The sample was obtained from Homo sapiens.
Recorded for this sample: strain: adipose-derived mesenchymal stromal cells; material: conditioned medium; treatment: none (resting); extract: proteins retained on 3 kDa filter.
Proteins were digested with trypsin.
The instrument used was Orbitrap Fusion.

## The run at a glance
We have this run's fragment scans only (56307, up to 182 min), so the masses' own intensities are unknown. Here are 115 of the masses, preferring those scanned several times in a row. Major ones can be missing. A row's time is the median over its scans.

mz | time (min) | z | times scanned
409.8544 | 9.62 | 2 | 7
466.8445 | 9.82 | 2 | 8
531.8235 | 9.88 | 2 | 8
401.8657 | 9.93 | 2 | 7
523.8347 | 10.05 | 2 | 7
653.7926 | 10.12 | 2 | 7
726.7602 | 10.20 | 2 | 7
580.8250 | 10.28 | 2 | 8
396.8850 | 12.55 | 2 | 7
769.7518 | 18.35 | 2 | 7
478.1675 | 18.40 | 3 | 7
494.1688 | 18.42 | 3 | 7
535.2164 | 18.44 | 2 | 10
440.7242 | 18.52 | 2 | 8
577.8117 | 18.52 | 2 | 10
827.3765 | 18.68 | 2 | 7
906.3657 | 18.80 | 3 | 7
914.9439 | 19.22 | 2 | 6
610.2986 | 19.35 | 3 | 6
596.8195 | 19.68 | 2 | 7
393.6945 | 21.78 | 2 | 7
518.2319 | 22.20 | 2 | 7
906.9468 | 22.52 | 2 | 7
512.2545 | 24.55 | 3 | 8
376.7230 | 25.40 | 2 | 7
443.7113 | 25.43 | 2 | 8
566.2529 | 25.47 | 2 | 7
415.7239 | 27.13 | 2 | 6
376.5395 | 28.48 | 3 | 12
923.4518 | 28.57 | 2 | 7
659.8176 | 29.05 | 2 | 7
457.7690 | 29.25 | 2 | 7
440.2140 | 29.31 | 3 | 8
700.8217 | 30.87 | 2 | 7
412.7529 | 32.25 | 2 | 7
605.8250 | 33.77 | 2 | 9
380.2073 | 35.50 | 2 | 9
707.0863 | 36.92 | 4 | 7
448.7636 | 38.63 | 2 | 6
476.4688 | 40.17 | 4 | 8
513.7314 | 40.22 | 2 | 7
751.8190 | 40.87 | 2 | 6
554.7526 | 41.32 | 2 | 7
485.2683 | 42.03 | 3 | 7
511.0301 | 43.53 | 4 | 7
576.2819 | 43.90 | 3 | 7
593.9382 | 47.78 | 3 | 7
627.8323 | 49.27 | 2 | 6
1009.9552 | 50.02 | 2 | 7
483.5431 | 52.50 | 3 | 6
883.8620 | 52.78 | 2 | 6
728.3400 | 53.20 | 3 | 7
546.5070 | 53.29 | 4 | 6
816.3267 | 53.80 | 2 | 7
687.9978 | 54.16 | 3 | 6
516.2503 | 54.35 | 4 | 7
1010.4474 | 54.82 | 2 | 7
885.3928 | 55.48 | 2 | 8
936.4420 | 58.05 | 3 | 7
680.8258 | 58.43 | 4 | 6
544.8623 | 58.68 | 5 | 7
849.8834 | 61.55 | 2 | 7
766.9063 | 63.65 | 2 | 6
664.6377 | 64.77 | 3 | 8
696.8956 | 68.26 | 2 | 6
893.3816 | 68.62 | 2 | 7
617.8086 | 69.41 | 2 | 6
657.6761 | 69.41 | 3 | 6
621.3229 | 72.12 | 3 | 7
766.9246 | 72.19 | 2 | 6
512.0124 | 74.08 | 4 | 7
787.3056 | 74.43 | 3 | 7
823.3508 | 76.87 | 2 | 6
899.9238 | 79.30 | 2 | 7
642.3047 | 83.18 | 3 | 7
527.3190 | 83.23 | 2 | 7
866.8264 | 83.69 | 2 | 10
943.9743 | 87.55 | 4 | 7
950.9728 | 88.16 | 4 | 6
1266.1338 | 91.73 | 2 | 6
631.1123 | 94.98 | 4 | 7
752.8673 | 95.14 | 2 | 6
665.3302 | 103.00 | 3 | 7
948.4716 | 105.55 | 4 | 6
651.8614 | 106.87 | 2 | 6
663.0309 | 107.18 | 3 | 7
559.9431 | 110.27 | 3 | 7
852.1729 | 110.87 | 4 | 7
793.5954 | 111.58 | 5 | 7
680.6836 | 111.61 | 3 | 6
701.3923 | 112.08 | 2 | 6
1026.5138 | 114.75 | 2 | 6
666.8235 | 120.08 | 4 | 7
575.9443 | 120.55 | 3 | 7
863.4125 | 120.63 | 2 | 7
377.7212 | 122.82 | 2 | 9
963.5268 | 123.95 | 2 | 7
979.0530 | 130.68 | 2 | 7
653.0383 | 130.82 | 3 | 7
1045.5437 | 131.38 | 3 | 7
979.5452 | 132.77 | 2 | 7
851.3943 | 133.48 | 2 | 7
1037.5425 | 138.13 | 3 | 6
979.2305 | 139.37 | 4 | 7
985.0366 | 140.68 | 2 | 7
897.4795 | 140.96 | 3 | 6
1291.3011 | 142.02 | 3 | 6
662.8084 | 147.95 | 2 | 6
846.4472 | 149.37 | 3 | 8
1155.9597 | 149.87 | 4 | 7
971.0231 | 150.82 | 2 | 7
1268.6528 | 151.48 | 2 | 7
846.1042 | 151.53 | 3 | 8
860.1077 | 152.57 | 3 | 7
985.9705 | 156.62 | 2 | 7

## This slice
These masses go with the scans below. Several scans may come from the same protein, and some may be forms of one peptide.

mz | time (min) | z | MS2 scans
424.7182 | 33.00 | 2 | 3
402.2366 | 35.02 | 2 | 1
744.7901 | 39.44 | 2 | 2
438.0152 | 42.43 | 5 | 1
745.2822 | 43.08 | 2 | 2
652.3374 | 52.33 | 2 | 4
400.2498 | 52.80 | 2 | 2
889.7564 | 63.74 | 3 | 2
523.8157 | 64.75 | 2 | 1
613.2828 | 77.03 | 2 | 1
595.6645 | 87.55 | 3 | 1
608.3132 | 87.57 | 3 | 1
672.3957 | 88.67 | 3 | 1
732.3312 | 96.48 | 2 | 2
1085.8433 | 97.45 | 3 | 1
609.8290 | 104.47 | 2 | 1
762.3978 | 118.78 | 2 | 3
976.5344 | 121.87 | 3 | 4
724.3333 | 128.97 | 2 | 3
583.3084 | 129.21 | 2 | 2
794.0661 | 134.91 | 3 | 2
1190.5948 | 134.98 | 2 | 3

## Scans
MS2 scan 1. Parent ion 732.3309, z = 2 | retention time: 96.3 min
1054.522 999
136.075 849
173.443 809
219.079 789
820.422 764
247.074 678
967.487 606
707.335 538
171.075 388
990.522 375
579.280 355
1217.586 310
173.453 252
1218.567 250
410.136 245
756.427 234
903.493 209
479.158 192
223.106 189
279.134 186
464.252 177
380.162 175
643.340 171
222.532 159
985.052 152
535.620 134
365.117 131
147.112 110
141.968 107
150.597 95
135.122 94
Candidate sequences:
- DMYSFLQDM[Oxidation]GLK (prob. 0.99)
Annotation:
1054.522 999 y9
136.075 849 imm(Y)
173.443 809 unknown
219.079 789 a2
820.422 764 y7
247.074 678 b2
967.487 606 y8
707.335 538 y6
171.075 388 unknown
990.522 375 y9-CH4SO
579.280 355 y5
1217.586 310 y10
173.453 252 unknown
1218.567 250 unknown
410.136 245 b3
756.427 234 y7-CH4SO
903.493 209 y8-CH4SO
479.158 192 b4-H2O
223.106 189 unknown
279.134 186 unknown
464.252 177 y4
380.162 175 unknown
643.340 171 y6-CH4SO
222.532 159 unknown
985.052 152 unknown
535.620 134 unknown
365.117 131 unknown
147.112 110 y1
141.968 107 unknown
150.597 95 unknown
135.122 94 unknown

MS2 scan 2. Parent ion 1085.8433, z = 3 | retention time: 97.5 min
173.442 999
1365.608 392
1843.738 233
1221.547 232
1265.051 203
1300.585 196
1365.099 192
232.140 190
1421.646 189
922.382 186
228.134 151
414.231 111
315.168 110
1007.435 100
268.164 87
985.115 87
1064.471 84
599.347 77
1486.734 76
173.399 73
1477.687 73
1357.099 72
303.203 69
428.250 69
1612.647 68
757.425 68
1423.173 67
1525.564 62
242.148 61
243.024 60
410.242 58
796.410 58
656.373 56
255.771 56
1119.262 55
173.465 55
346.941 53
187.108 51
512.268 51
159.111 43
Candidate sequences:
- VSVQLEASPAFLAVPEKEQETYC[Carboxymethyl]IC[Carboxymethyl]GN[Deamidated]GR (prob. 0.90)
Annotation:
173.442 999 unknown
1365.608 392 y24²⁺ 13C
1843.738 233 y15
1221.547 232 y21²⁺
1265.051 203 y22²⁺
1300.585 196 y23²⁺
1365.099 192 y24²⁺
232.140 190 y2
1421.646 189 y25²⁺
922.382 186 y15²⁺
228.134 151 int. VQ
414.231 111 b4
315.168 110 int. SVQ
1007.435 100 y17²⁺
268.164 87 b3-H2O
985.115 87 unknown
1064.471 84 unknown
599.347 77 unknown
1486.734 76 unknown
173.399 73 unknown
1477.687 73 unknown
1357.099 72 unknown
303.203 69 unknown
428.250 69 int. SVQL
1612.647 68 unknown
757.425 68 unknown
1423.173 67 unknown
1525.564 62 unknown
242.148 61 int. QL
243.024 60 unknown
410.242 58 unknown
796.410 58 b8-H2O
656.373 56 unknown
255.771 56 unknown
1119.262 55 unknown
173.465 55 unknown
346.941 53 unknown
187.108 51 b2
512.268 51 unknown
159.111 43 a2

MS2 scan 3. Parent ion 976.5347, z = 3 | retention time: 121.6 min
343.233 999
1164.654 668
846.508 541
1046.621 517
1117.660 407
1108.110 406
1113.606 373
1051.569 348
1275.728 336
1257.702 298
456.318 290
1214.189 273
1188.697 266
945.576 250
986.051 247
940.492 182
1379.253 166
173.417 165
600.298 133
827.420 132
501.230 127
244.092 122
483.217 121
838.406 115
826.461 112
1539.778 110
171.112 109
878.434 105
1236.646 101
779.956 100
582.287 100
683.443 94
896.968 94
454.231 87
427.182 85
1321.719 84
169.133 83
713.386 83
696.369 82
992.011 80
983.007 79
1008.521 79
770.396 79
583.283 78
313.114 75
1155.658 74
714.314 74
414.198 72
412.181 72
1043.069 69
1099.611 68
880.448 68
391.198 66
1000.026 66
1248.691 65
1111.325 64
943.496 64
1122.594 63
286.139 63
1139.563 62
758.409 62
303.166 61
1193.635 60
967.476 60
Candidate sequences:
- AVDQSVLLMRPEAELSAATVYNLLPVK (prob. 0.99)
Annotation:
343.233 999 y3
1164.654 668 y21²⁺
846.508 541 y7
1046.621 517 y9
1117.660 407 y10
1108.110 406 y20²⁺
1113.606 373 b10
1051.569 348 y19²⁺
1275.728 336 y12
1257.702 298 y23²⁺
456.318 290 y4
1214.189 273 y22²⁺
1188.697 266 y11
945.576 250 y8
986.051 247 y18²⁺
940.492 182 unknown
1379.253 166 y25²⁺
173.417 165 unknown
600.298 133 b6
827.420 132 unknown
501.230 127 b5
244.092 122 int. DQ
483.217 121 b5-H2O
838.406 115 unknown
826.461 112 b8
1539.778 110 b14
171.112 109 b2
878.434 105 unknown
1236.646 101 b23²⁺
779.956 100 unknown
582.287 100 b6-H2O
683.443 94 y6
896.968 94 b17-H2O²⁺
454.231 87 unknown
427.182 85 int. PEAE
1321.719 84 y24²⁺
169.133 83 unknown
713.386 83 b7
696.369 82 unknown
992.011 80 b19²⁺
983.007 79 b19-H2O²⁺
1008.521 79 unknown
770.396 79 b14²⁺
583.283 78 unknown
313.114 75 unknown
1155.658 74 y21-H2O²⁺
714.314 74 unknown
414.198 72 b4
412.181 72 unknown
1043.069 69 unknown
1099.611 68 unknown
880.448 68 unknown
391.198 66 int. YNL
1000.026 66 unknown
1248.691 65 y23-H2O²⁺
1111.325 64 unknown
943.496 64 unknown
1122.594 63 unknown
286.139 63 b3
1139.563 62 unknown
758.409 62 unknown
303.166 61 unknown
1193.635 60 b11-NH3
967.476 60 unknown

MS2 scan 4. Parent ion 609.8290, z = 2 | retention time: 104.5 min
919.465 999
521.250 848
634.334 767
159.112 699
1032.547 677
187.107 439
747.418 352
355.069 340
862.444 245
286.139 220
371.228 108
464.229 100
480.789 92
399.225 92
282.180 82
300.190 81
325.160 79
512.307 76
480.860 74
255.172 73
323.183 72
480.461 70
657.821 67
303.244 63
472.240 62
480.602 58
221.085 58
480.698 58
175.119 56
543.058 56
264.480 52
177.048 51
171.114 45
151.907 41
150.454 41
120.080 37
Candidate sequences:
- SVLGDILGSAMR (prob. 0.99)
Annotation:
919.465 999 y9
521.250 848 y5
634.334 767 y6
159.112 699 a2
1032.547 677 y10
187.107 439 b2
747.418 352 y7
355.069 340 unknown
862.444 245 y8
286.139 220 int. LGD
371.228 108 int. ILGS
464.229 100 y4
480.789 92 unknown
399.225 92 int. LGDI
282.180 82 b3-H2O
300.190 81 b3
325.160 79 unknown
512.307 76 unknown
480.860 74 unknown
255.172 73 unknown
323.183 72 unknown
480.461 70 unknown
657.821 67 unknown
303.244 63 unknown
472.240 62 b5
480.602 58 unknown
221.085 58 unknown
480.698 58 unknown
175.119 56 y1
543.058 56 unknown
264.480 52 unknown
177.048 51 unknown
171.114 45 int. LG
151.907 41 unknown
150.454 41 unknown
120.080 37 unknown

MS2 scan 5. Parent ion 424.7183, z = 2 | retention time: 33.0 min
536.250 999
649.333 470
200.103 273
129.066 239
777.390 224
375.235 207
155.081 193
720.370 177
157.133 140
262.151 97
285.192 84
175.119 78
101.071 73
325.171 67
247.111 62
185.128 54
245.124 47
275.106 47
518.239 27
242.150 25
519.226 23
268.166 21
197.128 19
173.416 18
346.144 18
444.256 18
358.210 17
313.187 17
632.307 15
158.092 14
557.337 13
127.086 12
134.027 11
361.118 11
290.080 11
Candidate sequences:
- AGALC[Carboxymethyl]LSR (prob. 0.99)
Annotation:
536.250 999 y4
649.333 470 y5
200.103 273 b3
129.066 239 b2
777.390 224 y7
375.235 207 y3
155.081 193 unknown
720.370 177 y6
157.133 140 int. AL-CO
262.151 97 y2
285.192 84 a4
175.119 78 y1
101.071 73 a2
325.171 67 y5²⁺
247.111 62 int. LC[Carboxymethyl]-CO
185.128 54 int. AL
245.124 47 y2-NH3
275.106 47 int. LC[Carboxymethyl]
518.239 27 y4-H2O
242.150 25 int. GAL
519.226 23 y4-NH3
268.166 21 unknown
197.128 19 unknown
173.416 18 unknown
346.144 18 int. ALC[Carboxymethyl]
444.256 18 unknown
358.210 17 y3-NH3
313.187 17 b4
632.307 15 y5-NH3
158.092 14 y1-NH3
557.337 13 unknown
127.086 12 unknown
134.027 11 unknown
361.118 11 unknown
290.080 11 unknown

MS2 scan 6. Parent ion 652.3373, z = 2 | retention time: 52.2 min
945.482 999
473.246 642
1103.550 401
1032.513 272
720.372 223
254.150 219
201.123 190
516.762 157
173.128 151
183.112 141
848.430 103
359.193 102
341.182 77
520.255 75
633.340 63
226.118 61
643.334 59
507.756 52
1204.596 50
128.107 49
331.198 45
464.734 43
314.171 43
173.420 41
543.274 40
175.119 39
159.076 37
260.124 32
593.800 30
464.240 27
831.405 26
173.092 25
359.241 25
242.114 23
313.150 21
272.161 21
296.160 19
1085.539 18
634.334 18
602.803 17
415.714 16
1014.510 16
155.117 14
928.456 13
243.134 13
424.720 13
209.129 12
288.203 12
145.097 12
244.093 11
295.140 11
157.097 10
Candidate sequences:
- VTASPQSLC[Carboxymethyl]ALR (prob. 0.99)
Annotation:
945.482 999 y8
473.246 642 y8²⁺
1103.550 401 y10
1032.513 272 y9
720.372 223 y6
254.150 219 b3-H2O
201.123 190 b2
516.762 157 y9²⁺
173.128 151 a2
183.112 141 b2-H2O
848.430 103 y7
359.193 102 b4
341.182 77 b4-H2O
520.255 75 y4
633.340 63 y5
226.118 61 int. PQ
643.334 59 precursor-H2O²⁺
507.756 52 y9-H2O²⁺
1204.596 50 y11
128.107 49 unknown
331.198 45 a4
464.734 43 y8-NH3²⁺
314.171 43 unknown
173.420 41 unknown
543.274 40 y10-H2O²⁺
175.119 39 y1
159.076 37 int. AS
260.124 32 int. TAS
593.800 30 y11-H2O²⁺
464.240 27 y8-H2O²⁺
831.405 26 y7-NH3
173.092 25 int. TA
359.241 25 y3
242.114 23 int. TAS-H2O
313.150 21 int. SPQ
272.161 21 b3
296.160 19 unknown
1085.539 18 y10-H2O
634.334 18 unknown
602.803 17 y11²⁺
415.714 16 y7-H2O²⁺
1014.510 16 y9-H2O
155.117 14 unknown
928.456 13 y8-NH3
243.134 13 unknown
424.720 13 y7²⁺
209.129 12 unknown
288.203 12 y2
145.097 12 int. TA-CO
244.093 11 unknown
295.140 11 int. SPQ-H2O
157.097 10 unknown

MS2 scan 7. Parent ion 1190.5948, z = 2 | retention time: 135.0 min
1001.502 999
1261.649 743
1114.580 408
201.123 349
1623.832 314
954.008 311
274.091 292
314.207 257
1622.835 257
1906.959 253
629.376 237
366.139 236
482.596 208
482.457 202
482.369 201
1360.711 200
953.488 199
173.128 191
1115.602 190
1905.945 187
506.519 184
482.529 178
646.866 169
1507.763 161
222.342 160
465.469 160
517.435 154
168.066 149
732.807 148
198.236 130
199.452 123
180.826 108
Candidate sequences:
- SLLC[Carboxymethyl]PSVDFVFLGAEDGGQVLR (prob. 0.90)
Annotation:
1001.502 999 y10
1261.649 743 y12
1114.580 408 y11
201.123 349 b2
1623.832 314 y15 13C
954.008 311 unknown
274.091 292 unknown
314.207 257 b3
1622.835 257 y15
1906.959 253 y18 13C
629.376 237 y6
366.139 236 unknown
482.596 208 unknown
482.457 202 unknown
482.369 201 unknown
1360.711 200 y13
953.488 199 y18²⁺
173.128 191 a2
1115.602 190 unknown
1905.945 187 y18
506.519 184 unknown
482.529 178 unknown
646.866 169 unknown
1507.763 161 b14
222.342 160 unknown
465.469 160 unknown
517.435 154 unknown
168.066 149 unknown
732.807 148 unknown
198.236 130 unknown
199.452 123 unknown
180.826 108 unknown

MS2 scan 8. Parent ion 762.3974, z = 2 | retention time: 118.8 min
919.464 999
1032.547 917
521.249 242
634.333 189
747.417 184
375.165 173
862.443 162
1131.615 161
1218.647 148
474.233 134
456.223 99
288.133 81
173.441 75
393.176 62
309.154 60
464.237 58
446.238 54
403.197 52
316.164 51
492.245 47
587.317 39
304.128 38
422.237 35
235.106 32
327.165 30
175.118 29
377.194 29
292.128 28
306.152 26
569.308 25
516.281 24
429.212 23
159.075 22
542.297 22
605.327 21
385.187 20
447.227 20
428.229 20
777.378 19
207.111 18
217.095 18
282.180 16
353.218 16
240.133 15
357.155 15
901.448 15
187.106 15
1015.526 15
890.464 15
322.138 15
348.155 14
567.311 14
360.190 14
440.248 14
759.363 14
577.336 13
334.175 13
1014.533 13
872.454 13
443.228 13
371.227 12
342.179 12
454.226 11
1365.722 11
Relative to scan 4, this peptide measures about 305.14 Da heavier. The peaks in common include scan 4's y1, y5, y6, y7, y8, y9 and y10. Moved by the same mass: that scan's b2 to 492.245 (b5 here), b3 to 605.327 (b6 here), b5 to 777.378 (b8 here).
Candidate sequences:
- ASFSVLGDILGSAMR (prob. 0.99)
Annotation:
919.464 999 y9
1032.547 917 y10
521.249 242 y5
634.333 189 y6
747.417 184 y7
375.165 173 b4-H2O
862.443 162 y8
1131.615 161 y11
1218.647 148 unknown
474.233 134 b5-H2O
456.223 99 unknown
288.133 81 b3-H2O
173.441 75 unknown
393.176 62 b4
309.154 60 unknown
464.237 58 unknown
446.238 54 unknown
403.197 52 unknown
316.164 51 int. FSV-H2O
492.245 47 b5
587.317 39 b6-H2O
304.128 38 int. SFS-H2O
422.237 35 unknown
235.106 32 int. SF
327.165 30 unknown
175.118 29 y1
377.194 29 y3
292.128 28 unknown
306.152 26 unknown
569.308 25 unknown
516.281 24 unknown
429.212 23 unknown
159.075 22 b2
542.297 22 unknown
605.327 21 b6
385.187 20 unknown
447.227 20 unknown
428.229 20 unknown
777.378 19 b8
207.111 18 int. SF-CO
217.095 18 int. SF-H2O
282.180 16 unknown
353.218 16 unknown
240.133 15 unknown
357.155 15 unknown
901.448 15 y9-H2O
187.106 15 int. SV
1015.526 15 y10-NH3
890.464 15 b9
322.138 15 int. SFS
348.155 14 unknown
567.311 14 unknown
360.190 14 unknown
440.248 14 unknown
759.363 14 b8-H2O
577.336 13 a6
334.175 13 int. FSV
1014.533 13 y10-H2O
872.454 13 b9-H2O
443.228 13 unknown
371.227 12 int. ILGS
342.179 12 unknown
454.226 11 unknown
1365.722 11 y13

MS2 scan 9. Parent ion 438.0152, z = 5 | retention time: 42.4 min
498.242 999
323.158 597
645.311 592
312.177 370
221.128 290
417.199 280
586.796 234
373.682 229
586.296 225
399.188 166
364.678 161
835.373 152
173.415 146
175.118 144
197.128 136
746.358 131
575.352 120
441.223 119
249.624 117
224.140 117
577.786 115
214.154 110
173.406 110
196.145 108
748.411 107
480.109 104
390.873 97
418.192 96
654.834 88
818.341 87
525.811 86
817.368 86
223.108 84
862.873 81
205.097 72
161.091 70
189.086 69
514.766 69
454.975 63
Candidate sequences:
- QLLYKHFDGSYSTFGEHR as its M+1 isotope (prob. 0.90)
Annotation:
498.242 999 y4
323.158 597 y5²⁺
645.311 592 y5
312.177 370 y2
221.128 290 unknown
417.199 280 y7²⁺
586.796 234 b10-NH3²⁺
373.682 229 y6²⁺
586.296 225 b10-H2O²⁺
399.188 166 unknown
364.678 161 y6-H2O²⁺
835.373 152 unknown
173.415 146 unknown
175.118 144 y1
197.128 136 unknown
746.358 131 y6
575.352 120 unknown
441.223 119 y3
249.624 117 y4²⁺
224.140 117 b2-H2O
577.786 115 unknown
214.154 110 a2
173.406 110 unknown
196.145 108 unknown
748.411 107 unknown
480.109 104 unknown
390.873 97 unknown
418.192 96 unknown
654.834 88 unknown
818.341 87 unknown
525.811 86 unknown
817.368 86 unknown
223.108 84 unknown
862.873 81 unknown
205.097 72 int. FG
161.091 70 int. ST-CO
189.086 69 int. ST
514.766 69 b8-NH3²⁺
454.975 63 unknown

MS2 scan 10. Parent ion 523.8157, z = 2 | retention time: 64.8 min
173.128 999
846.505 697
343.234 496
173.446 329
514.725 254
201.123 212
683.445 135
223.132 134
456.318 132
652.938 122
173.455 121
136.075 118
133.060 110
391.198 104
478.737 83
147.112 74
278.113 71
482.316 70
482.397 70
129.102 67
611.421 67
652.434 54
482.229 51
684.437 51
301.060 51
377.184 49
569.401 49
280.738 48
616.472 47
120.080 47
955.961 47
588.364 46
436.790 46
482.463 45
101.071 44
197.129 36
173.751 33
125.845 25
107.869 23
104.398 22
Compared with scan 3, the neutral mass is about 1880.97 Da lighter. Shared peaks include scan 3's y3, y4, y6 and y7.
Candidate sequences:
- TVYNLLPVK (prob. 0.99)
Annotation:
173.128 999 a2
846.505 697 y7
343.234 496 y3
173.446 329 unknown
514.725 254 unknown
201.123 212 b2
683.445 135 y6
223.132 134 unknown
456.318 132 y4
652.938 122 unknown
173.455 121 unknown
136.075 118 imm(Y)
133.060 110 unknown
391.198 104 int. YNL
478.737 83 unknown
147.112 74 y1
278.113 71 int. YN
482.316 70 unknown
482.397 70 unknown
129.102 67 y1-H2O
611.421 67 unknown
652.434 54 unknown
482.229 51 unknown
684.437 51 unknown
301.060 51 unknown
377.184 49 int. VYN
569.401 49 y5
280.738 48 unknown
616.472 47 unknown
120.080 47 unknown
955.961 47 unknown
588.364 46 unknown
436.790 46 unknown
482.463 45 unknown
101.071 44 unknown
197.129 36 int. PV
173.751 33 unknown
125.845 25 unknown
107.869 23 unknown
104.398 22 unknown

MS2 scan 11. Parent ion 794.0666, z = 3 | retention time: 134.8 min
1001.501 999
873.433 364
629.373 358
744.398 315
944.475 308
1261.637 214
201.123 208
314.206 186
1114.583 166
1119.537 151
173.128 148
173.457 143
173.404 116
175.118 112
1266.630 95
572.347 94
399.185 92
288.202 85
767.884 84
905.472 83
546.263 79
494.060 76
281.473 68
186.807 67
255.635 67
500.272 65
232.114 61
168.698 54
Same neutral mass as scan 7, in a different charge state and at about the same time. Shared peaks include scan 7's b2, b3, y6, y10, y11 and y12.
Candidate sequences:
- SLLC[Carboxymethyl]PSVDFVFLGAEDGGQVLR (prob. 0.99)
Annotation:
1001.501 999 y10
873.433 364 y8
629.373 358 y6
744.398 315 y7
944.475 308 y9
1261.637 214 y12
201.123 208 b2
314.206 186 b3
1114.583 166 y11
1119.537 151 b10
173.128 148 a2
173.457 143 unknown
173.404 116 unknown
175.118 112 y1
1266.630 95 unknown
572.347 94 y5
399.185 92 int. PSVD
288.202 85 y2
767.884 84 unknown
905.472 83 unknown
546.263 79 unknown
494.060 76 unknown
281.473 68 unknown
186.807 67 unknown
255.635 67 unknown
500.272 65 unknown
232.114 61 unknown
168.698 54 unknown

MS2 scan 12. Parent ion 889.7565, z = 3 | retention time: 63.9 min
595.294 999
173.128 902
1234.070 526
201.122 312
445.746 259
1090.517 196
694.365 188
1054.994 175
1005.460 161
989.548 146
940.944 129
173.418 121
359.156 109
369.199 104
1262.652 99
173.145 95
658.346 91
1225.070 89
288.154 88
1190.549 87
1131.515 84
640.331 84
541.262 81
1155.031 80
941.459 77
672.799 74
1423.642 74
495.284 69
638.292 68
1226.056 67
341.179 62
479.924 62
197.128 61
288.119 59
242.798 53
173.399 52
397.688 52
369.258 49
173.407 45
Candidate sequences:
- TVSAEAVESQELC[Carboxymethyl]GSEVPVVPEHGR (prob. 0.99)
Annotation:
595.294 999 y5
173.128 902 a2
1234.070 526 y23²⁺
201.122 312 b2
445.746 259 y8²⁺
1090.517 196 y20²⁺
694.365 188 y6
1054.994 175 y19²⁺
1005.460 161 y18²⁺
989.548 146 y9
940.944 129 y17²⁺
173.418 121 unknown
359.156 109 int. SAEA
369.199 104 y3
1262.652 99 y12
173.145 95 unknown
658.346 91 b7
1225.070 89 y23-H2O²⁺
288.154 88 b3
1190.549 87 y22²⁺
1131.515 84 b11
640.331 84 b7-H2O
541.262 81 b6-H2O
1155.031 80 y21²⁺
941.459 77 unknown
672.799 74 unknown
1423.642 74 y13
495.284 69 y9²⁺
638.292 68 unknown
1226.056 67 unknown
341.179 62 b4-H2O
479.924 62 unknown
197.128 61 int. VP
288.119 59 int. SAE
242.798 53 unknown
173.399 52 unknown
397.688 52 unknown
369.258 49 unknown
173.407 45 unknown

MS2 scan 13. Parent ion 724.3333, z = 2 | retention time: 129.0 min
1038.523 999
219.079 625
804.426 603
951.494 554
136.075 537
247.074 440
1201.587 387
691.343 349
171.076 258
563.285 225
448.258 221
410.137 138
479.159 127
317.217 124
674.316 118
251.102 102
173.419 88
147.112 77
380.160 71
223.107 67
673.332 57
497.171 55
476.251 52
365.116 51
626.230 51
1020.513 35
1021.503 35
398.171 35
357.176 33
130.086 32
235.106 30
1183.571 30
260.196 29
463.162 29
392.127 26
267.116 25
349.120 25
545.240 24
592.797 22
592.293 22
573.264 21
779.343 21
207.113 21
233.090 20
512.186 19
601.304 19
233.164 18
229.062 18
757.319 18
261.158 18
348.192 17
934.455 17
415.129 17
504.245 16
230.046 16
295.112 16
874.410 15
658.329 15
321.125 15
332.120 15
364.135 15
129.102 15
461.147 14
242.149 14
Relative to scan 1, the neutral mass is about 16.00 Da lighter. The peaks in common include scan 1's b2, b3 and y1. Shifted by that mass: scan 1's y4 to 448.258, y5 to 563.285, y6 to 691.343, y7 to 804.426, y8 to 951.494.
Candidate sequences:
- DMYSFLQDMGLK (prob. 0.99)
Annotation:
1038.523 999 y9
219.079 625 a2
804.426 603 y7
951.494 554 y8
136.075 537 imm(Y)
247.074 440 b2
1201.587 387 y10
691.343 349 y6
171.076 258 unknown
563.285 225 y5
448.258 221 y4
410.137 138 b3
479.159 127 b4-H2O
317.217 124 y3
674.316 118 y6-NH3
251.102 102 int. YS
173.419 88 unknown
147.112 77 y1
380.160 71 int. YSF-H2O
223.107 67 int. YS-CO
673.332 57 y6-H2O
497.171 55 b4
476.251 52 y8²⁺
365.116 51 unknown
626.230 51 b5-H2O
1020.513 35 y9-H2O
1021.503 35 y9-NH3
398.171 35 int. YSF
357.176 33 int. LQD
130.086 32 y1-NH3
235.106 30 int. SF
1183.571 30 y10-H2O
260.196 29 y2
463.162 29 unknown
392.127 26 b3-H2O
267.116 25 int. MY-CO
349.120 25 unknown
545.240 24 unknown
592.797 22 y10-H2O²⁺ 13C
592.293 22 y10-H2O²⁺
573.264 21 unknown
779.343 21 unknown
207.113 21 int. SF-CO
233.090 20 int. YS-H2O
512.186 19 unknown
601.304 19 unknown
233.164 18 int. FL-CO
229.062 18 b2-H2O
757.319 18 b6
261.158 18 int. FL
348.192 17 int. SFL
934.455 17 unknown
415.129 17 unknown
504.245 16 int. FLQD
230.046 16 unknown
295.112 16 int. MY
874.410 15 unknown
658.329 15 unknown
321.125 15 unknown
332.120 15 unknown
364.135 15 unknown
129.102 15 y1-H2O
461.147 14 unknown
242.149 14 int. LQ

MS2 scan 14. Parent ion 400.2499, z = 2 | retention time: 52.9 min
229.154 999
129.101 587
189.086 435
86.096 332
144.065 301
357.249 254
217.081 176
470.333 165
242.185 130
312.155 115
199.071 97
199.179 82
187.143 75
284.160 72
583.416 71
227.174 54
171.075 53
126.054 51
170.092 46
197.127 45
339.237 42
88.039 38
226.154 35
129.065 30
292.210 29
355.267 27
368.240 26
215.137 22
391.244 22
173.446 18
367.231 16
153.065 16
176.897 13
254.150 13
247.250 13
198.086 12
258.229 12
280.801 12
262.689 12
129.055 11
Candidate sequences:
- DTIIKPL (prob. 0.95)
Annotation:
229.154 999 y2
129.101 587 unknown
189.086 435 a2
86.096 332 imm(L/I)
144.065 301 unknown
357.249 254 y3
217.081 176 b2
470.333 165 y4
242.185 130 int. IK
312.155 115 b3-H2O
199.071 97 b2-H2O
199.179 82 int. II-CO
187.143 75 int. TI-CO
284.160 72 unknown
583.416 71 y5
227.174 54 int. II
171.075 53 unknown
126.054 51 unknown
170.092 46 unknown
197.127 45 int. TI-H2O
339.237 42 y3-H2O
88.039 38 a1
226.154 35 int. KP
129.065 30 unknown
292.210 29 y5²⁺
355.267 27 int. IIK
368.240 26 unknown
215.137 22 int. TI
391.244 22 precursor-H2O²⁺
173.446 18 unknown
367.231 16 unknown
153.065 16 unknown
176.897 13 unknown
254.150 13 unknown
247.250 13 unknown
198.086 12 unknown
258.229 12 unknown
280.801 12 unknown
262.689 12 unknown
129.055 11 unknown

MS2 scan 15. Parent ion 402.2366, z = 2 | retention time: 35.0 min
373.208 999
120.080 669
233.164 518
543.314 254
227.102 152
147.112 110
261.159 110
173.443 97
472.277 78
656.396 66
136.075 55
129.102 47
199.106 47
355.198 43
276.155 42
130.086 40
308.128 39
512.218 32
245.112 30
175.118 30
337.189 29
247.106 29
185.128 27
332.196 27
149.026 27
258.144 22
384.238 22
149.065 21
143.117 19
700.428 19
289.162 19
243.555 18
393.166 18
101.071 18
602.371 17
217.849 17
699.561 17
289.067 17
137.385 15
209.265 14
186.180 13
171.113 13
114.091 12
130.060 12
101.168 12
Candidate sequences:
- FLAVPEK (prob. 0.99)
Annotation:
373.208 999 y3
120.080 669 imm(F)
233.164 518 a2
543.314 254 y5
227.102 152 int. PE
147.112 110 y1
261.159 110 b2
173.443 97 unknown
472.277 78 y4
656.396 66 y6
136.075 55 unknown
129.102 47 y1-H2O
199.106 47 int. PE-CO
355.198 43 y3-H2O
276.155 42 y2
130.086 40 y1-NH3
308.128 39 unknown
512.218 32 unknown
245.112 30 unknown
175.118 30 unknown
337.189 29 unknown
247.106 29 unknown
185.128 27 int. LA
332.196 27 b3
149.026 27 unknown
258.144 22 y2-H2O
384.238 22 unknown
149.065 21 unknown
143.117 19 int. AV-CO
700.428 19 unknown
289.162 19 unknown
243.555 18 unknown
393.166 18 unknown
101.071 18 unknown
602.371 17 unknown
217.849 17 unknown
699.561 17 unknown
289.067 17 unknown
137.385 15 unknown
209.265 14 unknown
186.180 13 unknown
171.113 13 int. AV
114.091 12 unknown
130.060 12 unknown
101.168 12 unknown

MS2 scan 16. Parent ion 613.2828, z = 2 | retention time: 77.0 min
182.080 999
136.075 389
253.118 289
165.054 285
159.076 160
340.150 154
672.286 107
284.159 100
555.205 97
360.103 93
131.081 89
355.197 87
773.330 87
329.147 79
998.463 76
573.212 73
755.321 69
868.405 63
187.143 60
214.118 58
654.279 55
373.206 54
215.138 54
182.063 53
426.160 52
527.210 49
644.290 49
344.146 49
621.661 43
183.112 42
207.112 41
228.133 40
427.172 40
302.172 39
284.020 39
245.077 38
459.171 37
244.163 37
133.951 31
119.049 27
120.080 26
Candidate sequences:
- GGVDDEVTLSAY (prob. 0.99)
Annotation:
182.080 999 y1
136.075 389 imm(Y)
253.118 289 y2
165.054 285 unknown
159.076 160 int. SA
340.150 154 y3
672.286 107 b7
284.159 100 int. TLS-H2O
555.205 97 b6-H2O
360.103 93 int. DDE
131.081 89 int. SA-CO
355.197 87 unknown
773.330 87 b8
329.147 79 b4
998.463 76 unknown
573.212 73 b6
755.321 69 b8-H2O
868.405 63 b9-H2O
187.143 60 int. TL-CO
214.118 58 b3
654.279 55 b7-H2O
373.206 54 int. TLSA
215.138 54 int. TL
182.063 53 unknown
426.160 52 b5-H2O
527.210 49 unknown
644.290 49 a7
344.146 49 int. DEV
621.661 43 unknown
183.112 42 unknown
207.112 41 unknown
228.133 40 unknown
427.172 40 unknown
302.172 39 int. TLS
284.020 39 unknown
245.077 38 int. DE
459.171 37 int. VDDE
244.163 37 unknown
133.951 31 unknown
119.049 27 unknown
120.080 26 unknown

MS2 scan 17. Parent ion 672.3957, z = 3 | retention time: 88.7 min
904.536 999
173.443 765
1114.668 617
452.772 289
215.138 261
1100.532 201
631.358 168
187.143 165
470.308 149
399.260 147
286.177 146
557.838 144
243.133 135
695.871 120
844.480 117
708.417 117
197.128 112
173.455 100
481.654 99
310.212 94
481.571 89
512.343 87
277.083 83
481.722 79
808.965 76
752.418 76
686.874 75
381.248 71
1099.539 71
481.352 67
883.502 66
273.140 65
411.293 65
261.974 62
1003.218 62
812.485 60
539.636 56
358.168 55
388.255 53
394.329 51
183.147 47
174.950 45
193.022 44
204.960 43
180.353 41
Candidate sequences:
- ITIALLEM[Oxidation]PLPVTHPVVR (prob. 0.99)
Annotation:
904.536 999 y8
173.443 765 unknown
1114.668 617 y10
452.772 289 y8²⁺
215.138 261 b2
1100.532 201 unknown
631.358 168 y11²⁺
187.143 165 a2
470.308 149 y4
399.260 147 b4
286.177 146 int. TIA
557.838 144 y10²⁺
243.133 135 int. LE
695.871 120 y12²⁺
844.480 117 y15²⁺
708.417 117 y6
197.128 112 b2-H2O
173.455 100 unknown
481.654 99 unknown
310.212 94 b3-H2O
481.571 89 unknown
512.343 87 b5
277.083 83 int. EM[Oxidation]
481.722 79 unknown
808.965 76 y14²⁺
752.418 76 y13²⁺
686.874 75 y12-H2O²⁺
381.248 71 b4-H2O
1099.539 71 unknown
481.352 67 unknown
883.502 66 b8-H2O
273.140 65 unknown
411.293 65 int. IALL
261.974 62 unknown
1003.218 62 unknown
812.485 60 y15-CH4SO²⁺
539.636 56 unknown
358.168 55 unknown
388.255 53 unknown
394.329 51 unknown
183.147 47 unknown
174.950 45 unknown
193.022 44 unknown
204.960 43 unknown
180.353 41 unknown

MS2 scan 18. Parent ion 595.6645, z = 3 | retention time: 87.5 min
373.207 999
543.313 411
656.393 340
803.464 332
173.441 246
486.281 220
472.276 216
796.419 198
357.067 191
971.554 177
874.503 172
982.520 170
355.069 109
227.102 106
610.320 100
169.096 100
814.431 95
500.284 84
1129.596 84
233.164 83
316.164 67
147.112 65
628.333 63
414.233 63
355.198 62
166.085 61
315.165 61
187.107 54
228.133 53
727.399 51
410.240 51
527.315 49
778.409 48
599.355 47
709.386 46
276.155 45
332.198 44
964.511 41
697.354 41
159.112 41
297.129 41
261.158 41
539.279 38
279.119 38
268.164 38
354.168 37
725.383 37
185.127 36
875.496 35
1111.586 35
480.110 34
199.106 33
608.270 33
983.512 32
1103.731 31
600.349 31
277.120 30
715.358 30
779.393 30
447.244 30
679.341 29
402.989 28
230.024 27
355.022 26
Against scan 15, the neutral mass is about 981.51 Da heavier. Shared peaks include scan 15's y1, y2, y3, y4, y5 and y6.
Candidate sequences:
- VSVQLEASPAFLAVPEK (prob. 0.99)
Annotation:
373.207 999 y3
543.313 411 y5
656.393 340 y6
803.464 332 y7
173.441 246 unknown
486.281 220 y9²⁺
472.276 216 y4
796.419 198 b8-H2O
357.067 191 unknown
971.554 177 y9
874.503 172 y8
982.520 170 b10
355.069 109 unknown
227.102 106 int. PE
610.320 100 unknown
169.096 100 b2-H2O
814.431 95 b8
500.284 84 int. PAFLA
1129.596 84 b11
233.164 83 int. FL-CO
316.164 67 int. PAF
147.112 65 y1
628.333 63 unknown
414.233 63 b4
355.198 62 y3-H2O
166.085 61 unknown
315.165 61 int. SVQ
187.107 54 b2
228.133 53 int. VQ
727.399 51 b7
410.240 51 unknown
527.315 49 b5
778.409 48 unknown
599.355 47 int. PAFLAV
709.386 46 b7-H2O
276.155 45 y2
332.198 44 int. AFL
964.511 41 b10-H2O
697.354 41 unknown
159.112 41 a2
297.129 41 unknown
261.158 41 int. FL
539.279 38 unknown
279.119 38 unknown
268.164 38 b3-H2O
354.168 37 unknown
725.383 37 unknown
185.127 36 int. LA
875.496 35 unknown
1111.586 35 b11-H2O
480.110 34 unknown
199.106 33 int. PE-CO
608.270 33 unknown
983.512 32 unknown
1103.731 31 unknown
600.349 31 unknown
277.120 30 unknown
715.358 30 unknown
779.393 30 unknown
447.244 30 unknown
679.341 29 unknown
402.989 28 unknown
230.024 27 unknown
355.022 26 unknown

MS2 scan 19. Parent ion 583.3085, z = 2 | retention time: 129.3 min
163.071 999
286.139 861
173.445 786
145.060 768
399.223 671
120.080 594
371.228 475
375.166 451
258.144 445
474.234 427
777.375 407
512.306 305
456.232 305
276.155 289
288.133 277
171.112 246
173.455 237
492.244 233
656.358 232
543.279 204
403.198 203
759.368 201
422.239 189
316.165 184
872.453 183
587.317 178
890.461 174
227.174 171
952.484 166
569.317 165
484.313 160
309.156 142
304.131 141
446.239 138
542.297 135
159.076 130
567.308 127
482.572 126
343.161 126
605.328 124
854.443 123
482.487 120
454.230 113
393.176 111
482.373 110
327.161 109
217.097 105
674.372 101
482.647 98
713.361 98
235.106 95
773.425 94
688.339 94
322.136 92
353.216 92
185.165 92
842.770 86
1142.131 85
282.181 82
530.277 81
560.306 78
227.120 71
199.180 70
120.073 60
Relative to scan 8, this peptide measures about 358.18 Da lighter. The peaks in common include scan 8's b2, b4, b5, b6, b8 and b9. Shifted by that mass: scan 8's y5 to 163.071 (y2 here), y6 to 276.155 (y3 here), y10 to 674.372 (y7 here).
Candidate sequences:
- ASFSVLGDILGS (prob. 0.99)
Annotation:
163.071 999 y2
286.139 861 int. LGD
173.445 786 unknown
145.060 768 y2-H2O
399.223 671 int. LGDI
120.080 594 imm(F)
371.228 475 y4-H2O
375.166 451 b4-H2O
258.144 445 y3-H2O
474.234 427 b5-H2O
777.375 407 b8
512.306 305 unknown
456.232 305 unknown
276.155 289 y3
288.133 277 b3-H2O
171.112 246 int. LG
173.455 237 unknown
492.244 233 b5
656.358 232 y7-H2O
543.279 204 y6-H2O
403.198 203 unknown
759.368 201 b8-H2O
422.239 189 unknown
316.165 184 unknown
872.453 183 b9-H2O
587.317 178 b6-H2O
890.461 174 b9
227.174 171 int. IL
952.484 166 unknown
569.317 165 unknown
484.313 160 unknown
309.156 142 unknown
304.131 141 unknown
446.239 138 unknown
542.297 135 unknown
159.076 130 b2
567.308 127 unknown
482.572 126 unknown
343.161 126 unknown
605.328 124 b6
854.443 123 unknown
482.487 120 unknown
454.230 113 unknown
393.176 111 b4
482.373 110 unknown
327.161 109 unknown
217.097 105 int. SF-H2O
674.372 101 y7
482.647 98 unknown
713.361 98 unknown
235.106 95 int. SF
773.425 94 unknown
688.339 94 unknown
322.136 92 unknown
353.216 92 unknown
185.165 92 unknown
842.770 86 unknown
1142.131 85 unknown
282.181 82 unknown
530.277 81 unknown
560.306 78 unknown
227.120 71 unknown
199.180 70 int. IL-CO
120.073 60 unknown

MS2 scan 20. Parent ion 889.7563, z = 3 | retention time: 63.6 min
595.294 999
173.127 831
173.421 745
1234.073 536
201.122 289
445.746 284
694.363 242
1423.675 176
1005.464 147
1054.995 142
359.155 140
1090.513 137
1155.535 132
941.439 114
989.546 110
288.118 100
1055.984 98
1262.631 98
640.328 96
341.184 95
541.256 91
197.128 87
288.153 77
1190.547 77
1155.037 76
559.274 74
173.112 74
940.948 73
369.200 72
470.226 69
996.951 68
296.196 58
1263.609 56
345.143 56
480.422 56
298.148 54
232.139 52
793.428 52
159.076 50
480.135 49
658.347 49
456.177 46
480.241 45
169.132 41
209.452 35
The same precursor as scan 12 and at about the same time. Shared peaks include scan 12's y12, y17²⁺, y18²⁺, y19²⁺, y20²⁺, y21²⁺, y22²⁺ and y23²⁺.
Candidate sequences:
- TVSAEAVESQELC[Carboxymethyl]GSEVPVVPEHGR (prob. 0.99)
Annotation:
595.294 999 y5
173.127 831 a2
173.421 745 unknown
1234.073 536 y23²⁺
201.122 289 b2
445.746 284 y8²⁺
694.363 242 y6
1423.675 176 y13
1005.464 147 y18²⁺
1054.995 142 y19²⁺
359.155 140 int. SAEA
1090.513 137 y20²⁺
1155.535 132 y21²⁺ 13C
941.439 114 unknown
989.546 110 y9
288.118 100 int. SAE
1055.984 98 unknown
1262.631 98 y12
640.328 96 b7-H2O
341.184 95 b4-H2O
541.256 91 b6-H2O
197.128 87 int. VP
288.153 77 b3
1190.547 77 y22²⁺
1155.037 76 y21²⁺
559.274 74 b6
173.112 74 unknown
940.948 73 y17²⁺
369.200 72 y3
470.226 69 b5-H2O
996.951 68 y18-NH3²⁺
296.196 58 int. VPV
1263.609 56 unknown
345.143 56 unknown
480.422 56 unknown
298.148 54 y5²⁺
232.139 52 y2
793.428 52 y7
159.076 50 int. SA
480.135 49 unknown
658.347 49 b7
456.177 46 unknown
480.241 45 unknown
169.132 41 int. VP-CO
209.452 35 unknown

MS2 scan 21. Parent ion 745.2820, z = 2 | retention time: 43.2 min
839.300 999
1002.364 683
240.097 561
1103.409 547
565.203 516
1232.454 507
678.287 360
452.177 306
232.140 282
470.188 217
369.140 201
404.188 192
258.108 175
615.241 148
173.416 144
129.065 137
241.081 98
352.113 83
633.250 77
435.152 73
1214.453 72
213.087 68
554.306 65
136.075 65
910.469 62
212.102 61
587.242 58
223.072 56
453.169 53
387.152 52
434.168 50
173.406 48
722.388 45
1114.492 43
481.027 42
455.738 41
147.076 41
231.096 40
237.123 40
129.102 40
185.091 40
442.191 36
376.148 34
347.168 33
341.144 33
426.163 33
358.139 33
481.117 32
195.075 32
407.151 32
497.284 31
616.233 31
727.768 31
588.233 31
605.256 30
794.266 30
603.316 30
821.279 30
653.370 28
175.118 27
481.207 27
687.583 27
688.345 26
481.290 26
Candidate sequences:
- EQETYC[Carboxymethyl]IC[Carboxymethyl]GN[Deamidated]GR (prob. 0.99)
Annotation:
839.300 999 y7
1002.364 683 y8
240.097 561 b2-H2O
1103.409 547 y9
565.203 516 y5
1232.454 507 y10
678.287 360 y6
452.177 306 unknown
232.140 282 y2
470.188 217 b4-H2O
369.140 201 b3-H2O
404.188 192 y4
258.108 175 b2
615.241 148 unknown
173.416 144 unknown
129.065 137 unknown
241.081 98 b2-NH3
352.113 83 unknown
633.250 77 b5-H2O
435.152 73 unknown
1214.453 72 y10-H2O
213.087 68 int. ET-H2O
554.306 65 unknown
136.075 65 imm(Y)
910.469 62 unknown
212.102 61 unknown
587.242 58 unknown
223.072 56 unknown
453.169 53 unknown
387.152 52 b3
434.168 50 unknown
173.406 48 unknown
722.388 45 unknown
1114.492 43 unknown
481.027 42 unknown
455.738 41 unknown
147.076 41 unknown
231.096 40 int. ET
237.123 40 unknown
129.102 40 unknown
185.091 40 unknown
442.191 36 unknown
376.148 34 unknown
347.168 33 y3
341.144 33 unknown
426.163 33 unknown
358.139 33 unknown
481.117 32 unknown
195.075 32 unknown
407.151 32 unknown
497.284 31 unknown
616.233 31 unknown
727.768 31 unknown
588.233 31 unknown
605.256 30 unknown
794.266 30 b6-H2O
603.316 30 unknown
821.279 30 unknown
653.370 28 unknown
175.118 27 y1
481.207 27 unknown
687.583 27 unknown
688.345 26 unknown
481.290 26 unknown

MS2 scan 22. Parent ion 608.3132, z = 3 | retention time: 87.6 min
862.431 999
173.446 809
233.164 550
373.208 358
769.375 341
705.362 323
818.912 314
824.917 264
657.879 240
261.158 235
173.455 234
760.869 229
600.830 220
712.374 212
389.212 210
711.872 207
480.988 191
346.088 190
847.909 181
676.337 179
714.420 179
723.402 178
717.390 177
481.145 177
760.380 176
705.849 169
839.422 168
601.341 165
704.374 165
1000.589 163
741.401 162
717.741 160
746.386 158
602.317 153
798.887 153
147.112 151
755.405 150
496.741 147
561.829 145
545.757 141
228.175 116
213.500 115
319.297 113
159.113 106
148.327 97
Candidate sequences:
- VSVQLEASPAFLAVPEK plus a calcium ion in place of two protons (+37.947 Da), site not determined (prob. 0.30)
Annotation:
862.431 999 y16²⁺
173.446 809 unknown
233.164 550 unknown
373.208 358 y3
769.375 341 y14²⁺
705.362 323 y13²⁺
818.912 314 y15²⁺
824.917 264 unknown
657.879 240 unknown
261.158 235 unknown
173.455 234 unknown
760.869 229 y14-NH3²⁺
600.830 220 unknown
712.374 212 unknown
389.212 210 unknown
711.872 207 unknown
480.988 191 unknown
346.088 190 unknown
847.909 181 unknown
676.337 179 unknown
714.420 179 unknown
723.402 178 unknown
717.390 177 unknown
481.145 177 unknown
760.380 176 y14-H2O²⁺
705.849 169 unknown
839.422 168 unknown
601.341 165 unknown
704.374 165 unknown
1000.589 163 unknown
741.401 162 unknown
717.741 160 unknown
746.386 158 unknown
602.317 153 precursor-H2O³⁺
798.887 153 unknown
147.112 151 y1
755.405 150 unknown
496.741 147 unknown
561.829 145 unknown
545.757 141 unknown
228.175 116 unknown
213.500 115 unknown
319.297 113 unknown
159.113 106 a2
148.327 97 unknown

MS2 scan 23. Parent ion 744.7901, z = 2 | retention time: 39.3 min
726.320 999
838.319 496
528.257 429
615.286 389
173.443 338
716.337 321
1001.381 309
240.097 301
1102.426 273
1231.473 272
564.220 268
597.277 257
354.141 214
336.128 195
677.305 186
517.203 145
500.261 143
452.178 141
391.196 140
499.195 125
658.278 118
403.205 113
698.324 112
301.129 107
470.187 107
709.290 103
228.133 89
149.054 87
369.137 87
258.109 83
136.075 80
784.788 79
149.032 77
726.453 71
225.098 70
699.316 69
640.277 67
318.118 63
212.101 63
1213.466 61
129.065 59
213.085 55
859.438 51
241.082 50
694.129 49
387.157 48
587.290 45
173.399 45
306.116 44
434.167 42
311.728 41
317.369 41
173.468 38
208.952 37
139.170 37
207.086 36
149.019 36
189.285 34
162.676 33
Compared with scan 21, the neutral mass is about 0.98 Da lighter. Recurring here: scan 21's b2. Moved by the same mass: that scan's y4 to 403.205, y5 to 564.220, y6 to 677.305, y7 to 838.319, y8 to 1001.381.
Candidate sequences:
- EQETYC[Carboxymethyl]IC[Carboxymethyl]GNGR (prob. 0.99)
Annotation:
726.320 999 unknown
838.319 496 y7
528.257 429 unknown
615.286 389 unknown
173.443 338 unknown
716.337 321 unknown
1001.381 309 y8
240.097 301 b2-H2O
1102.426 273 y9
1231.473 272 y10
564.220 268 y5
597.277 257 unknown
354.141 214 unknown
336.128 195 unknown
677.305 186 y6
517.203 145 unknown
500.261 143 unknown
452.178 141 unknown
391.196 140 unknown
499.195 125 unknown
658.278 118 unknown
403.205 113 y4
698.324 112 unknown
301.129 107 unknown
470.187 107 b4-H2O
709.290 103 unknown
228.133 89 unknown
149.054 87 unknown
369.137 87 b3-H2O
258.109 83 b2
136.075 80 imm(Y)
784.788 79 unknown
149.032 77 unknown
726.453 71 unknown
225.098 70 unknown
699.316 69 unknown
640.277 67 unknown
318.118 63 unknown
212.101 63 unknown
1213.466 61 y10-H2O
129.065 59 unknown
213.085 55 unknown
859.438 51 unknown
241.082 50 b2-NH3
694.129 49 unknown
387.157 48 unknown
587.290 45 unknown
173.399 45 unknown
306.116 44 unknown
434.167 42 unknown
311.728 41 unknown
317.369 41 unknown
173.468 38 unknown
208.952 37 unknown
139.170 37 unknown
207.086 36 unknown
149.019 36 unknown
189.285 34 unknown
162.676 33 unknown

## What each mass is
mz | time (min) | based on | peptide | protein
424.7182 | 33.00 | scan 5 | AGALC[Carboxymethyl]LSR | A2M of Bos taurus, a contaminant
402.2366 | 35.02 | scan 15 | FLAVPEK | A2M of Bos taurus, a contaminant
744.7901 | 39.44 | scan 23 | EQETYC[Carboxymethyl]IC[Carboxymethyl]GNGR | A2M of Bos taurus, a contaminant
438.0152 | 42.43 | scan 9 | QLLYKHFDGSYSTFGEHR as its M+1 isotope | A2M of Bos taurus, a contaminant
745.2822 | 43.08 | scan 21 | EQETYC[Carboxymethyl]IC[Carboxymethyl]GN[Deamidated]GR | A2M of Bos taurus, a contaminant
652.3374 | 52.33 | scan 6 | VTASPQSLC[Carboxymethyl]ALR | A2M of Bos taurus, a contaminant
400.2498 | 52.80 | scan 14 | DTIIKPL | A2M of Bos taurus, a contaminant
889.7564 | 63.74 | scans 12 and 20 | TVSAEAVESQELC[Carboxymethyl]GSEVPVVPEHGR | A2M of Bos taurus, a contaminant
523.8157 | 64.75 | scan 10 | TVYNLLPVK | A2M of Bos taurus, a contaminant
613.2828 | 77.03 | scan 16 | GGVDDEVTLSAY | A2M of Bos taurus, a contaminant
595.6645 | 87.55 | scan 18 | VSVQLEASPAFLAVPEK | A2M of Bos taurus, a contaminant
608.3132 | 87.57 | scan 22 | VSVQLEASPAFLAVPEK and a calcium ion in place of two protons (+37.947 Da), position not fixed by the fragments (only a guess) | A2M of Bos taurus, a contaminant, if the peptide is right
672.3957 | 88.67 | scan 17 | ITIALLEM[Oxidation]PLPVTHPVVR | A2M of Bos taurus, a contaminant
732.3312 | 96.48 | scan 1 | DMYSFLQDM[Oxidation]GLK | A2M of Bos taurus, a contaminant
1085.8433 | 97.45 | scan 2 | VSVQLEASPAFLAVPEKEQETYC[Carboxymethyl]IC[Carboxymethyl]GN[Deamidated]GR | A2M of Bos taurus, a contaminant
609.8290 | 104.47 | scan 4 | SVLGDILGSAMR | A2M of Bos taurus, a contaminant
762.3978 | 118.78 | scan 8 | ASFSVLGDILGSAMR | A2M of Bos taurus, a contaminant
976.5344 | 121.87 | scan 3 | AVDQSVLLMRPEAELSAATVYNLLPVK | A2M of Bos taurus, a contaminant
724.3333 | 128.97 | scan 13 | DMYSFLQDMGLK | A2M of Bos taurus, a contaminant
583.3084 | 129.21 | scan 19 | ASFSVLGDILGS | A2M of Bos taurus, a contaminant
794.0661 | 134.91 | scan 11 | SLLC[Carboxymethyl]PSVDFVFLGAEDGGQVLR | A2M of Bos taurus, a contaminant
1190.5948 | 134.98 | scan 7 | SLLC[Carboxymethyl]PSVDFVFLGAEDGGQVLR | A2M of Bos taurus, a contaminant

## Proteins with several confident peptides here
- Scans 1, 2, 3, 4, 5, 6, 7, 8, 9, 10, 11, 12, 13, 14, 15, 16, 17, 18, 19, 20, 21 and 23: 18 peptides of Alpha-2-macroglobulin (A2M, Q7SIH1, Bos taurus), a common contaminant. These scans cover residues 587-625, 667-678, 769-776, 826-854, 872-896, 898-904, 919-940, 983-997, 1052-1069 and 1130-1159 of its 1510 residues. Scan 22 may belong here too.